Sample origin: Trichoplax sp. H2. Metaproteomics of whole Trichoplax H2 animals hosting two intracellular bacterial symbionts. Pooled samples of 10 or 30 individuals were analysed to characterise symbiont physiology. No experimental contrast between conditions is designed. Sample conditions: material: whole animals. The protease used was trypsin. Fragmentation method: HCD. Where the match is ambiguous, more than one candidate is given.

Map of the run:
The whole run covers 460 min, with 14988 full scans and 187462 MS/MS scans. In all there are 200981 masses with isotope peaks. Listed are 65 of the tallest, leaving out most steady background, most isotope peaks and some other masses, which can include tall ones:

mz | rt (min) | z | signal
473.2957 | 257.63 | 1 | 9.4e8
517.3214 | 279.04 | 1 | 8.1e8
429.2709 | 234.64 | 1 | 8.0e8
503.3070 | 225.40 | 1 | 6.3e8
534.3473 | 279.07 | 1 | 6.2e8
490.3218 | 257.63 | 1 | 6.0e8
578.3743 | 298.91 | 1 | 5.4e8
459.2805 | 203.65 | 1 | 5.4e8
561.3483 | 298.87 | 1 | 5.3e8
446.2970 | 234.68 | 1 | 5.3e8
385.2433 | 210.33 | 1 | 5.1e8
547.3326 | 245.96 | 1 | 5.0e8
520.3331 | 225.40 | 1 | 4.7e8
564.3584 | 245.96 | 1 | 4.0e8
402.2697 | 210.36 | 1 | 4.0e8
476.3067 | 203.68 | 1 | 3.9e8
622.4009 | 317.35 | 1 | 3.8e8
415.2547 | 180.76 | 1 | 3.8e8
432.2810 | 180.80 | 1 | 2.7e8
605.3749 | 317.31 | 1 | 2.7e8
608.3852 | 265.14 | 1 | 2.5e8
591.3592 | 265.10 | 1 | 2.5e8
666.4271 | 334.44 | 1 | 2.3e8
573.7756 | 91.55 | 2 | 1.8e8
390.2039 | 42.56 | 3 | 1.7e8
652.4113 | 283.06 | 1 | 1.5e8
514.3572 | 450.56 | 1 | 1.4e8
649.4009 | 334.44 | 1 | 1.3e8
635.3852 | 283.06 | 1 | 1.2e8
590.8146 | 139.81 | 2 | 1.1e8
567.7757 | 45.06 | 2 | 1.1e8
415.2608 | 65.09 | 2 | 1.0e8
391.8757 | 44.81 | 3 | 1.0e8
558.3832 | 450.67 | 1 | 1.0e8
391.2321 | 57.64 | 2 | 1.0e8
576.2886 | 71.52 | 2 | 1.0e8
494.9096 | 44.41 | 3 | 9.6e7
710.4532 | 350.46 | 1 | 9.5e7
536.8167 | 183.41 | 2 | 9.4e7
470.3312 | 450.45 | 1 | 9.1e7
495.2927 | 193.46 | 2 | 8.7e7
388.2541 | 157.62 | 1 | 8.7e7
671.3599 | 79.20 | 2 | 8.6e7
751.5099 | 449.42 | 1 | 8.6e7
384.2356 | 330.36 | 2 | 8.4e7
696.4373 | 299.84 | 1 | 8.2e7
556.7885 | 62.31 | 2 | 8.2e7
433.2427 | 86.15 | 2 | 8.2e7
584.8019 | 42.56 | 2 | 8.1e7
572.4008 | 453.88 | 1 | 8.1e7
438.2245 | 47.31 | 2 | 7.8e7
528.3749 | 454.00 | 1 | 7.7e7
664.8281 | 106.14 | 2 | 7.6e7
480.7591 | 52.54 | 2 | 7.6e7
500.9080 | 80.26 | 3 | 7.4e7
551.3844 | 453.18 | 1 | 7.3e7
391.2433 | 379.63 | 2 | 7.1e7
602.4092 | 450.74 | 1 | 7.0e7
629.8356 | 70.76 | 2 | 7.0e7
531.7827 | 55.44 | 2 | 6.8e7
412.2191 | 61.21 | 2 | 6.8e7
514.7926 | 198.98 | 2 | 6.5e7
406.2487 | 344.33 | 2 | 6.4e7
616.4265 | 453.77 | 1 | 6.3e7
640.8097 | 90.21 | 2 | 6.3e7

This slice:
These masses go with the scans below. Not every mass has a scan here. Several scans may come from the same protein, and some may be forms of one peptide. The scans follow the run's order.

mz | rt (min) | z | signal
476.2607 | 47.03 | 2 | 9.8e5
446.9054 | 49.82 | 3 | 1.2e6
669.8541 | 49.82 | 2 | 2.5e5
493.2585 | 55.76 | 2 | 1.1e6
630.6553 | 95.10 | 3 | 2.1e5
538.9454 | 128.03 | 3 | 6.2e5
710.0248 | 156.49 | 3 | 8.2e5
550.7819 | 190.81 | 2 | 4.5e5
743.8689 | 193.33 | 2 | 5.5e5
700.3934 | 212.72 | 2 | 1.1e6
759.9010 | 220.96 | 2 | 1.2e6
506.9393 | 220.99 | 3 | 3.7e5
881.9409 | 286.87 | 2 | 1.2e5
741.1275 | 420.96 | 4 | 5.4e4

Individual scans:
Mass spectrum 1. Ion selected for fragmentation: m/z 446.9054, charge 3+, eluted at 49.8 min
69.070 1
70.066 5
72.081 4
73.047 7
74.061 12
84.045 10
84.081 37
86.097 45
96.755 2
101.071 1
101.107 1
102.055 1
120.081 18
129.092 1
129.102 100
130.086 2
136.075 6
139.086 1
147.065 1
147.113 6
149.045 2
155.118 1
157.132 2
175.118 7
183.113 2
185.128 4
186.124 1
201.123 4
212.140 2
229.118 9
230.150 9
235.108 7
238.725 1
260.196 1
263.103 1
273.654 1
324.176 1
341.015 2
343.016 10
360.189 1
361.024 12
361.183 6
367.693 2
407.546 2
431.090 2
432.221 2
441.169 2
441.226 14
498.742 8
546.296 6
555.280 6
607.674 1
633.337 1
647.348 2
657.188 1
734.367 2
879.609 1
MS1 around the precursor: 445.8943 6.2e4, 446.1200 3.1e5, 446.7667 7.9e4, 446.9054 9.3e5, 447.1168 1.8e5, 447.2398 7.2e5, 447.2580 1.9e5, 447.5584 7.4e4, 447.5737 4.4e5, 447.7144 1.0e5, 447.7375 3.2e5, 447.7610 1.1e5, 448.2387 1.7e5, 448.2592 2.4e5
Interpreted peaks: 175.12 = y(1) | 361.18 = y(3) | 546.30 = y(5) | 273.65 = y(5)^2+ | 647.35 = y(6) | 324.18 = y(6)^2+ | 734.37 = y(7) | 367.69 = y(7)^2+ | 441.23 = y(8)^2+ | 498.74 = y(9)^2+ | 555.28 = y(10)^2+ | 230.15 = b(2) | 432.22 = y(8)-H2O^2+ | 212.14 = b(2)-H2O | 74.06 = a(1) | 84.05 = imm. E-H2O | 84.08 = imm. K-NH3 | 86.10 = imm. L/I | 101.11 = imm. K | 102.06 = imm. E | 120.08 = imm. F
Interpretation: TKIDFSTGKGER
Estimated confidence: 99%
Source protein: DEK-C domain-containing protein (TRIADDRAFT_57904, B3S228, Trichoplax adhaerens)

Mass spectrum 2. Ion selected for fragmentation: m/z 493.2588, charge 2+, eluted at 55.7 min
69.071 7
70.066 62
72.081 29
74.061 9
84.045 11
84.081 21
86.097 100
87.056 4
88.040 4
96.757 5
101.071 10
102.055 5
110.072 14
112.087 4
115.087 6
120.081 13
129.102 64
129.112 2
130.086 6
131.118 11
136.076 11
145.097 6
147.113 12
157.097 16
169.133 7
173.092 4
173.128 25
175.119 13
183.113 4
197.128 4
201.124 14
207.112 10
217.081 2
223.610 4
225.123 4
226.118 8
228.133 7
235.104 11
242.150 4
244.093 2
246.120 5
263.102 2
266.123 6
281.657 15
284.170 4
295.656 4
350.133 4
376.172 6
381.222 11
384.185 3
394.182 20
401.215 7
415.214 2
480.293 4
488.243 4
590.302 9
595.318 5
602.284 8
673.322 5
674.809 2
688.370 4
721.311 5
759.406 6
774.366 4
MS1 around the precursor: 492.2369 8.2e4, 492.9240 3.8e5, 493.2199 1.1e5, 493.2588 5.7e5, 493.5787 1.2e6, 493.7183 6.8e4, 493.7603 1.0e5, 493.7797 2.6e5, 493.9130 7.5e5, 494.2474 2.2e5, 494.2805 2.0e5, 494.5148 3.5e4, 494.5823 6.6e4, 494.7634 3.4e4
Interpreted peaks: 147.11 = y(1) | 284.17 = y(2) | 381.22 = y(3) | 480.29 = y(4) | 595.32 = y(5) | 415.21 = y(7)^2+ | 157.10 = b(2) | 228.13 = b(3) | 130.09 = y(1)-NH3 | 129.10 = a(2) | 350.13 = internal AYD | 70.07 = imm. P | 72.08 = imm. V | 84.08 = imm. K-NH3 | 88.04 = imm. D | 110.07 = imm. H | 136.08 = imm. Y
Interpretation: GVAYDVPHK
Estimated confidence: 99%
Source protein: Lanosterol 14-alpha demethylase (TRIADDRAFT_22681, B3RQX0, Trichoplax adhaerens)

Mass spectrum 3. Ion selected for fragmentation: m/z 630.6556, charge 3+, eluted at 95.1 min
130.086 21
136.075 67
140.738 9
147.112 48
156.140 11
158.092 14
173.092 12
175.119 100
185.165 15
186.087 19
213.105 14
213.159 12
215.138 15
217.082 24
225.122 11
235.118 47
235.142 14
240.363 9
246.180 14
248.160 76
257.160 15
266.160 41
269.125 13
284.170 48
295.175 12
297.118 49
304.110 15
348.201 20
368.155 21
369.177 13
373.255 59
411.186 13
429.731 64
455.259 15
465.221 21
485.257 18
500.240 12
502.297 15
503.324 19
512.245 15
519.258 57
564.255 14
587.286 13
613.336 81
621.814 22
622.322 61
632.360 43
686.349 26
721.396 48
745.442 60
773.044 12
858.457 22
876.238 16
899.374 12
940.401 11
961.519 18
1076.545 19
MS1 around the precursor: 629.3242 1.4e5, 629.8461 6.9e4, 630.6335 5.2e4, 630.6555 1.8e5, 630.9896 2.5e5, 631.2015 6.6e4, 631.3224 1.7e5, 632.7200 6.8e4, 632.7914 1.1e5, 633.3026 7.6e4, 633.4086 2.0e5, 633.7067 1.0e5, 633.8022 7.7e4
Interpreted peaks: 147.11 = y(1) | 248.16 = y(2) | 503.32 = y(5) | 632.36 = y(6) | 745.44 = y(7) | 961.52 = y(9) | 1076.55 = y(10) | 686.35 = y(13)^2+ | 519.26 = b(4) | 465.22 = b(8)^2+ | 130.09 = y(1)-NH3 | 455.26 = b(4)-CH4SO | 564.26 = b(10)-H2O^2+ | 411.19 = internal DPPT
Interpretation: M(ox)KKDPPTDSEIEAAITK
Estimated confidence: 99%
Source protein: DEK-C domain-containing protein (TRIADDRAFT_57904, B3S228, Trichoplax adhaerens)

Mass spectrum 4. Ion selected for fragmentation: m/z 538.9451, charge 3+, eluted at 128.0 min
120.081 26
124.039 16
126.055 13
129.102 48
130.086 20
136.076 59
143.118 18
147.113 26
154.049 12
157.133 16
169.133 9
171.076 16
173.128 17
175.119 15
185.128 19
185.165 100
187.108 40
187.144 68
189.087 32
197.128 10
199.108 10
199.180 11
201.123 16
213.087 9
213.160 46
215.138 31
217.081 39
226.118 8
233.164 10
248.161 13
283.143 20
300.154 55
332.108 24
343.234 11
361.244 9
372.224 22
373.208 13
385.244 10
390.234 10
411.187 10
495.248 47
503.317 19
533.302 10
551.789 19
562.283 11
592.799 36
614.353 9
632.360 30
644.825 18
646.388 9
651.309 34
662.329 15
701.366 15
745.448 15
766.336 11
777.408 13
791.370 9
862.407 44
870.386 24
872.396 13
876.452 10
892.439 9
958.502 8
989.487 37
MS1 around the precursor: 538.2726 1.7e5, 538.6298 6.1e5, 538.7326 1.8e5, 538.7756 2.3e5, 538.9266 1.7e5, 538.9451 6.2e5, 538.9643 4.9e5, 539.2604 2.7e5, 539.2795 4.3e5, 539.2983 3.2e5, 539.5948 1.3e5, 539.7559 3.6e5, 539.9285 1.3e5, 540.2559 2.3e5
Relative to scan 3, this peptide measures about 275.13 Da lighter. The peaks in common include scan 3's y(1), y(2), y(5), y(6) and y(7).
Interpreted peaks: 147.11 = y(1) | 248.16 = y(2) | 361.24 = y(3) | 503.32 = y(5) | 632.36 = y(6) | 745.45 = y(7) | 870.39 = b(8) | 129.10 = y(1)-H2O | 130.09 = y(1)-NH3 | 343.23 = y(3)-H2O | 614.35 = y(6)-H2O | 226.12 = b(2)-H2O
Interpretation: KDPPTDSEIEAAITK
Estimated confidence: 90%
Source protein: DEK-C domain-containing protein (TRIADDRAFT_57904, B3S228, Trichoplax adhaerens)

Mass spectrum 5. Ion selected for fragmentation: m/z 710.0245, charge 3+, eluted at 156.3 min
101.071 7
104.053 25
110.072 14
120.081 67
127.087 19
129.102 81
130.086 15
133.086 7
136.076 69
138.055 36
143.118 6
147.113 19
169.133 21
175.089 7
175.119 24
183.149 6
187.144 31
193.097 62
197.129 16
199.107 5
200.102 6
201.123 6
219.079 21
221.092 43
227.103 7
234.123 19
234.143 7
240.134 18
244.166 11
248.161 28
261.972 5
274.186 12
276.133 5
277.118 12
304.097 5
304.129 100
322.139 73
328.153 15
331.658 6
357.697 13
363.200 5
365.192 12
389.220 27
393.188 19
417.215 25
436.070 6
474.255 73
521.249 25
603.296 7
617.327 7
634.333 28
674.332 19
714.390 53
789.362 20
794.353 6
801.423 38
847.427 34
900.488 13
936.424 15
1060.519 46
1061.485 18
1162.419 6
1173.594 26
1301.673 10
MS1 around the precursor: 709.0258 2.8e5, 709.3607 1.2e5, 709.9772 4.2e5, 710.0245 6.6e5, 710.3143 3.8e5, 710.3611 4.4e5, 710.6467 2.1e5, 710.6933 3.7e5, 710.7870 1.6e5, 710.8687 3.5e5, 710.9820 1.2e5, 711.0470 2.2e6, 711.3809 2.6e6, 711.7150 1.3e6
Interpreted peaks: 175.12 = y(1) | 417.22 = y(3) | 617.33 = y(5) | 714.39 = y(6) | 357.70 = y(6)^2+ | 801.42 = y(7) | 900.49 = y(8) | 1060.52 = y(9) | 1173.59 = y(10) | 1301.67 = y(11) | 847.43 = y(15)^2+ | 221.09 = b(2) | 322.14 = b(3) | 304.13 = b(3)-H2O | 193.10 = a(2) | 199.11 = internal PT | 201.12 = internal TV | 393.19 = internal PTGH | 521.25 = internal PTGHQ | 634.33 = internal PTGHQI | 101.07 = imm. Q | 110.07 = imm. H | 136.08 = imm. Y
Interpretation: GYTIPTGHQIC(cam)VSPTVNQR
Estimated confidence: 99%
Source protein: Lanosterol 14-alpha demethylase (TRIADDRAFT_22681, B3RQX0, Trichoplax adhaerens)

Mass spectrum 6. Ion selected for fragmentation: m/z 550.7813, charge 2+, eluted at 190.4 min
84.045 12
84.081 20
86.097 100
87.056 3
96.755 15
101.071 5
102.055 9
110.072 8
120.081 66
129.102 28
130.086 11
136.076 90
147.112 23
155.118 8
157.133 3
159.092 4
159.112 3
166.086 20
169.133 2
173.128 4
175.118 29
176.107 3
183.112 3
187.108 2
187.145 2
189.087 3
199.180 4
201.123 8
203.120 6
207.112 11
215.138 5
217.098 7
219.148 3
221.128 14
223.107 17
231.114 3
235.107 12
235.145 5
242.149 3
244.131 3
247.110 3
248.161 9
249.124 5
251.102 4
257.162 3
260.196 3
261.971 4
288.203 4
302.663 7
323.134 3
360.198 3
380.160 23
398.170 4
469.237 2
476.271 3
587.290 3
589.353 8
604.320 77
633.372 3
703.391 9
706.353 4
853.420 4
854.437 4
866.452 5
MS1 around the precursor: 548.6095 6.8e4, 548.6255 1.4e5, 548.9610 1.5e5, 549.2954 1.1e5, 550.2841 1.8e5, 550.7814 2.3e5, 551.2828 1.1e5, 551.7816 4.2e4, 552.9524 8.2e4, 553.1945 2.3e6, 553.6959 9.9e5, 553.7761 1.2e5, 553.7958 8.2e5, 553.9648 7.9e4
Interpreted peaks: 175.12 = y(1) | 360.20 = y(4) | 604.32 = y(6) | 302.66 = y(6)^2+ | 703.39 = y(7) | 866.45 = y(8) | 235.11 = b(2) | 398.17 = b(3) | 587.29 = y(6)-NH3 | 217.10 = b(2)-H2O | 380.16 = b(3)-H2O | 207.11 = a(2) | 223.11 = internal SY-CO | 251.10 = internal SY | 120.08 = imm. F | 136.08 = imm. Y
Interpretation: FSYVPFGAGR
Estimated confidence: 99%
Source protein: Lanosterol 14-alpha demethylase (TRIADDRAFT_22681, B3RQX0, Trichoplax adhaerens)

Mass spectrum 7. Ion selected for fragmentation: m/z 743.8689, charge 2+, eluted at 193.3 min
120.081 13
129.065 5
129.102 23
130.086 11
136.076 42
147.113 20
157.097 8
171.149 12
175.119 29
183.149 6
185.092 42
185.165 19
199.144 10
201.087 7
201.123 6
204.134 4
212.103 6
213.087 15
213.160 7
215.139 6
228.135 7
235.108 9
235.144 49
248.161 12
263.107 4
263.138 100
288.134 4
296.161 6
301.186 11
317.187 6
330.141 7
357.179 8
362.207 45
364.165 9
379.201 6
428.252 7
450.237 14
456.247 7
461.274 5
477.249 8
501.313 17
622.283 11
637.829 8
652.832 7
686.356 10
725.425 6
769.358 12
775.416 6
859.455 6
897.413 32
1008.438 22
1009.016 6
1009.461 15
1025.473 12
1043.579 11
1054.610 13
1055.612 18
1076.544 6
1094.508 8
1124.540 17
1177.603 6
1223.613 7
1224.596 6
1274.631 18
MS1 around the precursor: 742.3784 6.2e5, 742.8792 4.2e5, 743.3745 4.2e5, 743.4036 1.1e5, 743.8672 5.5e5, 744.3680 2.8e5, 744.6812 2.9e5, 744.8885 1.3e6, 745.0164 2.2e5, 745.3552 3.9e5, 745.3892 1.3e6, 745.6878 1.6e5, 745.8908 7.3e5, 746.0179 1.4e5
Compared with scan 3, the neutral mass is about 403.22 Da lighter. Recurring here: scan 3's y(1), y(2), y(10) and y(13)^2+.
Interpreted peaks: 147.11 = y(1) | 248.16 = y(2) | 1076.54 = y(10) | 1177.60 = y(11) | 1274.63 = y(12) | 637.83 = y(12)^2+ | 686.36 = y(13)^2+ | 213.09 = b(2) | 129.10 = y(1)-H2O | 130.09 = y(1)-NH3 | 185.09 = a(2)
Interpretation: DPPTDSEIEAAITK
Estimated confidence: 90%
Source protein: DEK-C domain-containing protein (TRIADDRAFT_57904, B3S228, Trichoplax adhaerens)
Probably mixed in: VYVVQGAFGDAMTK (2+), giving 263.14 = b(2) | 362.21 = b(3) | 379.20 = y(3) | 450.24 = y(4) | 461.27 = b(4) | 622.28 = y(6) | 769.36 = y(7) | 897.41 = y(9) | 1025.47 = y(10) | 1124.54 = y(11) | 1223.61 = y(12)

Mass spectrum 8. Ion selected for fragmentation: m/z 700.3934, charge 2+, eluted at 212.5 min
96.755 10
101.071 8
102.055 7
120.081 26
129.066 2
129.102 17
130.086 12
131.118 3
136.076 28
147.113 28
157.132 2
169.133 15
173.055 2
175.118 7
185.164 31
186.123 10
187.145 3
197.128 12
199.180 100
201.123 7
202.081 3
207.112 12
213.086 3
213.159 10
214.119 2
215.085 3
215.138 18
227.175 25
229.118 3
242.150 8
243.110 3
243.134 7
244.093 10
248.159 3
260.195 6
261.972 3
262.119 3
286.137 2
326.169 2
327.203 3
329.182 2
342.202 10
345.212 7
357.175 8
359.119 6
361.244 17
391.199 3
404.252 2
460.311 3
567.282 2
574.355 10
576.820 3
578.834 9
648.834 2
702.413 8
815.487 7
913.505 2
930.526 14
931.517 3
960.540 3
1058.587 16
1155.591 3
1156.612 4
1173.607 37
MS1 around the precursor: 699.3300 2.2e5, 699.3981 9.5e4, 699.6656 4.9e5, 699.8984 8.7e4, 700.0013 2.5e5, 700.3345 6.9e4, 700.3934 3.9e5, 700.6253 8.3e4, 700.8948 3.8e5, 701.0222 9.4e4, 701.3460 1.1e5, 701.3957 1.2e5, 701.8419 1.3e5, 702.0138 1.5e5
Interpreted peaks: 147.11 = y(1) | 260.20 = y(2) | 361.24 = y(3) | 460.31 = y(4) | 574.36 = y(5) | 702.41 = y(6) | 930.53 = y(8) | 1058.59 = y(10) | 1173.61 = y(11) | 227.18 = b(2) | 342.20 = b(3) | 129.10 = y(1)-H2O | 130.09 = y(1)-NH3 | 913.51 = y(8)-NH3 | 1155.59 = y(11)-H2O | 567.28 = b(6)-H2O | 199.18 = a(2) | 129.07 = internal GA | 173.06 = internal DG | 186.12 = internal NV-CO | 187.15 = internal TI-CO | 197.13 = internal TI-H2O | 201.12 = internal VT | 214.12 = internal NV | 215.14 = internal TI | 229.12 = internal LD | 242.15 = internal LQ | 243.11 = internal QN | 244.09 = internal DGA | 286.14 = internal LDG | 357.18 = internal DLQ | 359.12 = internal DGAD | 101.07 = imm. Q
Interpretation: LLDGADLQNVTIK
Estimated confidence: 99%
Source protein: DEK-C domain-containing protein (TRIADDRAFT_57904, B3S228, Trichoplax adhaerens)

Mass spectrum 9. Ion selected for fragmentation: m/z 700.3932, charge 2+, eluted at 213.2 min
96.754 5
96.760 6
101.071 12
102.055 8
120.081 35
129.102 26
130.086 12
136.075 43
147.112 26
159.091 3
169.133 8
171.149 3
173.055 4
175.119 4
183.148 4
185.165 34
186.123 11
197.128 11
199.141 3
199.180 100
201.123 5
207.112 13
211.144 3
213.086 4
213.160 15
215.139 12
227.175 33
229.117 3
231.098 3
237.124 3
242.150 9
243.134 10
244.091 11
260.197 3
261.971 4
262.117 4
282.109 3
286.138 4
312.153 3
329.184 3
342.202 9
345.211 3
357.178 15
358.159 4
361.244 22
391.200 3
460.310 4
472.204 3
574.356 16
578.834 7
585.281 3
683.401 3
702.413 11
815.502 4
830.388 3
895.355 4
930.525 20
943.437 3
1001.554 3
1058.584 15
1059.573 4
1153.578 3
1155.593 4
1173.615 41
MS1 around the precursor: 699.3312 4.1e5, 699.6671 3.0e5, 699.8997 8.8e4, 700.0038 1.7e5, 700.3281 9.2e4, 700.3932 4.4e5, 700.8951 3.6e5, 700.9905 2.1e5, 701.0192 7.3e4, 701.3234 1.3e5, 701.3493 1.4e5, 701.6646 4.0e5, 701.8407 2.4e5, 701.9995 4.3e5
Same precursor as scan 8. Recurring here: scan 8's y(2), y(3), y(4), y(5), y(6), y(8), y(10) and y(11).
Interpreted peaks: 147.11 = y(1) | 260.20 = y(2) | 361.24 = y(3) | 460.31 = y(4) | 574.36 = y(5) | 702.41 = y(6) | 815.50 = y(7) | 930.53 = y(8) | 1001.55 = y(9) | 1058.58 = y(10) | 1173.62 = y(11) | 227.18 = b(2) | 342.20 = b(3) | 585.28 = b(6) | 129.10 = y(1)-H2O | 130.09 = y(1)-NH3 | 1155.59 = y(11)-H2O | 199.18 = a(2) | 173.06 = internal DG | 197.13 = internal TI-H2O | 201.12 = internal VT | 215.14 = internal TI | 229.12 = internal LD | 242.15 = internal LQ | 244.09 = internal DGA | 286.14 = internal LDG | 357.18 = internal DLQ | 101.07 = imm. Q
Interpretation: LLDGADLQNVTIK
Estimated confidence: 99%
Source protein: DEK-C domain-containing protein (TRIADDRAFT_57904, B3S228, Trichoplax adhaerens)

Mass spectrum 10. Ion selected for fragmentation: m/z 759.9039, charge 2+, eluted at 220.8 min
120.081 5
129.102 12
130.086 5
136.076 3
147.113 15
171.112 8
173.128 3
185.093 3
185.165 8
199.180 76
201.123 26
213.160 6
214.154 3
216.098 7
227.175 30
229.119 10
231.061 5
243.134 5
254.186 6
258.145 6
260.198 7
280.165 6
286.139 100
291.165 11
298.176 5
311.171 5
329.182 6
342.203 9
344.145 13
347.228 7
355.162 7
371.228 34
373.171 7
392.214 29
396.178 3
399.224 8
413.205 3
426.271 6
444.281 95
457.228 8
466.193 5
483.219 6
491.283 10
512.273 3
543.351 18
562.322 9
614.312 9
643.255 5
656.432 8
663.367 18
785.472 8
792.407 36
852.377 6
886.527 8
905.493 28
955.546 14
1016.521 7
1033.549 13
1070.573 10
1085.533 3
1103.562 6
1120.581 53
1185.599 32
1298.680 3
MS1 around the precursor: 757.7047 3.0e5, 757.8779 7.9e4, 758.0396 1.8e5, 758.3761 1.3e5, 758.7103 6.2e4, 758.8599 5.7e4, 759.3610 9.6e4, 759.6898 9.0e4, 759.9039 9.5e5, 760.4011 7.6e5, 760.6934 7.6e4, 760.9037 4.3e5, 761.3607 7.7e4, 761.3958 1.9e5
Interpreted peaks: 147.11 = y(1) | 291.17 = y(3) | 392.21 = y(4) | 491.28 = y(5) | 562.32 = y(6) | 663.37 = y(7) | 792.41 = y(8) | 905.49 = y(9) | 1033.55 = y(10) | 1120.58 = y(11) | 171.11 = b(2) | 286.14 = b(3) | 399.22 = b(4) | 614.31 = b(6) | 129.10 = y(1)-H2O | 130.09 = y(1)-NH3 | 1016.52 = y(10)-NH3 | 1103.56 = y(11)-NH3 | 258.15 = a(3) | 371.23 = a(4) | 173.13 = internal IS-CO | 201.12 = internal IS | 216.10 = internal SQ | 229.12 = internal DI | 243.13 = internal IE | 311.17 = internal ISQ-H2O | 329.18 = internal ISQ | 373.17 = internal GDIS
Interpretation: LGDISQIETAVTGSK
Estimated confidence: 99%
Source protein: DEK-C domain-containing protein (TRIADDRAFT_57904, B3S228, Trichoplax adhaerens)

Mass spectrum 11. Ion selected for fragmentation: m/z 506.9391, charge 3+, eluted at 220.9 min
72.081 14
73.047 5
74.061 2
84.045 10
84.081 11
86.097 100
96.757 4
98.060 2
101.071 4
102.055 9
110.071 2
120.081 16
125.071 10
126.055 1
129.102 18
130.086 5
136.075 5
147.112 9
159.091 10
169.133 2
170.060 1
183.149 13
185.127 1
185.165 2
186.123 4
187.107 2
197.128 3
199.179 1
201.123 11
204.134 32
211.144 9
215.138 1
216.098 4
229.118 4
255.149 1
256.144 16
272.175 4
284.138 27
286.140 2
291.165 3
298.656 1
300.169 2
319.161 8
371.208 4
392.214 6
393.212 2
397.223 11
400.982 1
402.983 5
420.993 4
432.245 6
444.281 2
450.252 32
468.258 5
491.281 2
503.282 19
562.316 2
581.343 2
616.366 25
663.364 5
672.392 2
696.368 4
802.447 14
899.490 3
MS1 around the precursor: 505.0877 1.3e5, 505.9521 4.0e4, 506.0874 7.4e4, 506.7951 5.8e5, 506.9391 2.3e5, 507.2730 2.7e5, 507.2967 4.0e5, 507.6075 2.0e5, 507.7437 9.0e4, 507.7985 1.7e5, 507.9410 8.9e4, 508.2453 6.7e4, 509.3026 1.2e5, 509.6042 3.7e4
Same neutral mass as scan 10, at another charge and at about the same time. Shared peaks include scan 10's b(3), y(1), y(3), y(4), y(5), y(6) and y(7).
Interpreted peaks: 147.11 = y(1) | 74.06 = y(1)^2+ | 291.17 = y(3) | 392.21 = y(4) | 491.28 = y(5) | 562.32 = y(6) | 663.36 = y(7) | 286.14 = b(3) | 129.10 = y(1)-H2O | 130.09 = y(1)-NH3 | 72.08 = imm. V | 84.05 = imm. E-H2O | 84.08 = imm. K-NH3 | 86.10 = imm. L/I | 101.07 = imm. Q | 102.06 = imm. E
Interpretation: LGDISQIETAVTGSK
Estimated confidence: 98%
Source protein: DEK-C domain-containing protein (TRIADDRAFT_57904, B3S228, Trichoplax adhaerens)
Probably mixed in: IPWIAIDGK (2+), giving 204.13 = y(2) | 211.14 = b(2) | 319.16 = y(3) | 397.22 = b(3) | 432.25 = y(4) | 503.28 = y(5) | 581.34 = b(5) | 616.37 = y(6) | 802.45 = y(7) | 899.49 = y(8)

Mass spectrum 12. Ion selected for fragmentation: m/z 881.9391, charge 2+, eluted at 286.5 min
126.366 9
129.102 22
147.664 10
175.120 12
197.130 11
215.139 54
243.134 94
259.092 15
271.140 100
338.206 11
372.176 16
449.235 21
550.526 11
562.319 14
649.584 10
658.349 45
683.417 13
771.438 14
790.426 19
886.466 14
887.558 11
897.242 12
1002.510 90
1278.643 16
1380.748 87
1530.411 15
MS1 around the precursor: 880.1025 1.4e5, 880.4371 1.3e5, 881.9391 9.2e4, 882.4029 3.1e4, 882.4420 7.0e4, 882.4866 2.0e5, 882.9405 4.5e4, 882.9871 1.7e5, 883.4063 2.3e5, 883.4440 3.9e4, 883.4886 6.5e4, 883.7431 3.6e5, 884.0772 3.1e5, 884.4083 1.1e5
Interpreted peaks: 449.24 = y(4) | 562.32 = y(5) | 790.43 = y(7) | 1002.51 = y(9) | 243.13 = b(2) | 129.10 = y(1)-H2O | 338.21 = b(3)-H2O | 215.14 = a(2) | 259.09 = internal EE | 372.18 = internal LEE
Interpretation: ELLEEFPDIDISSQK
Estimated confidence: 90%
Source protein: DEK-C domain-containing protein (TRIADDRAFT_57904, B3S228, Trichoplax adhaerens)
Probably mixed in: GVNLPNAIVDLPAVSER (2+), giving 175.12 = y(1) | 271.14 = b(3) | 658.35 = y(6) | 771.44 = y(7) | 886.47 = y(8) | 1380.75 = y(13)

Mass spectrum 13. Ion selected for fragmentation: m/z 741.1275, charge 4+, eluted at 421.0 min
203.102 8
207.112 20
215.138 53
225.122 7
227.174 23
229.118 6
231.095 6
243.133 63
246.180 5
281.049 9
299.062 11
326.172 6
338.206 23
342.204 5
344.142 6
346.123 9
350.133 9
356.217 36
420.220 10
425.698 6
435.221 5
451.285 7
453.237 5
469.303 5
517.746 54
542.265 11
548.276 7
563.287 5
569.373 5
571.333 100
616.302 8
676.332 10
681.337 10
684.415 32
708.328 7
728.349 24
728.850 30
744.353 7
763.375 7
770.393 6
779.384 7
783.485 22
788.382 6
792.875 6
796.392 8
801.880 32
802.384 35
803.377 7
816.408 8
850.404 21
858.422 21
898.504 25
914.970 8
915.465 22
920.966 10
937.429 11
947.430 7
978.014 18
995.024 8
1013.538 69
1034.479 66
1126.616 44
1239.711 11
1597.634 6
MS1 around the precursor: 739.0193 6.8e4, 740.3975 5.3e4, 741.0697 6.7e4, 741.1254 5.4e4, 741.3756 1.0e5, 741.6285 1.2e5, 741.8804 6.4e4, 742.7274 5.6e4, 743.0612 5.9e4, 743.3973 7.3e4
Interpreted peaks: 420.22 = y(4) | 548.28 = y(5) | 676.33 = y(7) | 763.38 = y(8) | 850.40 = y(9) | 425.70 = y(9)^2+ | 937.43 = y(10) | 1034.48 = y(11) | 517.75 = y(11)^2+ | 728.35 = b(13)^2+ | 801.88 = b(14)^2+ | 858.42 = b(15)^2+ | 914.97 = b(16)^2+ | 792.88 = b(14)-H2O^2+ | 728.85 = b(13)^2+ 13C | 802.38 = b(14)^2+ 13C
Interpretation: GASKVEMIEHIMEFLLVPSSSGAQGSTR
Estimated confidence: 90%
Source protein: DEK-C domain-containing protein (TRIADDRAFT_57904, B3S228, Trichoplax adhaerens)

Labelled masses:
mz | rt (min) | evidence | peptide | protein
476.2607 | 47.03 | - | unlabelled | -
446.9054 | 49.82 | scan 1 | TKIDFSTGKGER | DEK-C domain-containing protein (B3S228)
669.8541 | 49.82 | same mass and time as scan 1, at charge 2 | TKIDFSTGKGER | DEK-C domain-containing protein (B3S228)
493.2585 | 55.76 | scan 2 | GVAYDVPHK | Lanosterol 14-alpha demethylase (B3RQX0)
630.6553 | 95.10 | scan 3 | M(ox)KKDPPTDSEIEAAITK | DEK-C domain-containing protein (B3S228)
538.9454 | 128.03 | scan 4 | KDPPTDSEIEAAITK | DEK-C domain-containing protein (B3S228)
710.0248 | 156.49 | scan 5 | GYTIPTGHQIC(cam)VSPTVNQR | Lanosterol 14-alpha demethylase (B3RQX0)
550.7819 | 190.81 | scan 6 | FSYVPFGAGR | Lanosterol 14-alpha demethylase (B3RQX0)
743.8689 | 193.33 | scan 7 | DPPTDSEIEAAITK | DEK-C domain-containing protein (B3S228)
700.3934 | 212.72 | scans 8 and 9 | LLDGADLQNVTIK | DEK-C domain-containing protein (B3S228)
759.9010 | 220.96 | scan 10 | LGDISQIETAVTGSK | DEK-C domain-containing protein (B3S228)
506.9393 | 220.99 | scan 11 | LGDISQIETAVTGSK | DEK-C domain-containing protein (B3S228)
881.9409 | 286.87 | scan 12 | ELLEEFPDIDISSQK | DEK-C domain-containing protein (B3S228)
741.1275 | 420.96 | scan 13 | GASKVEMIEHIMEFLLVPSSSGAQGSTR | DEK-C domain-containing protein (B3S228)

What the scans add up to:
- Scans 1, 3, 4, 7, 8, 9, 10, 11, 12 and 13: 8 peptides of DEK-C domain-containing protein (TRIADDRAFT_57904, B3S228, Trichoplax adhaerens). These scans cover residues 55-81, 148-175, 229-258 and 263-277 of its 306 residues.
- Scans 2, 5 and 6: 3 peptides of Lanosterol 14-alpha demethylase (TRIADDRAFT_22681, B3RQX0, Trichoplax adhaerens). These scans cover residues 82-90, 334-352 and 379-388 of its 445 residues.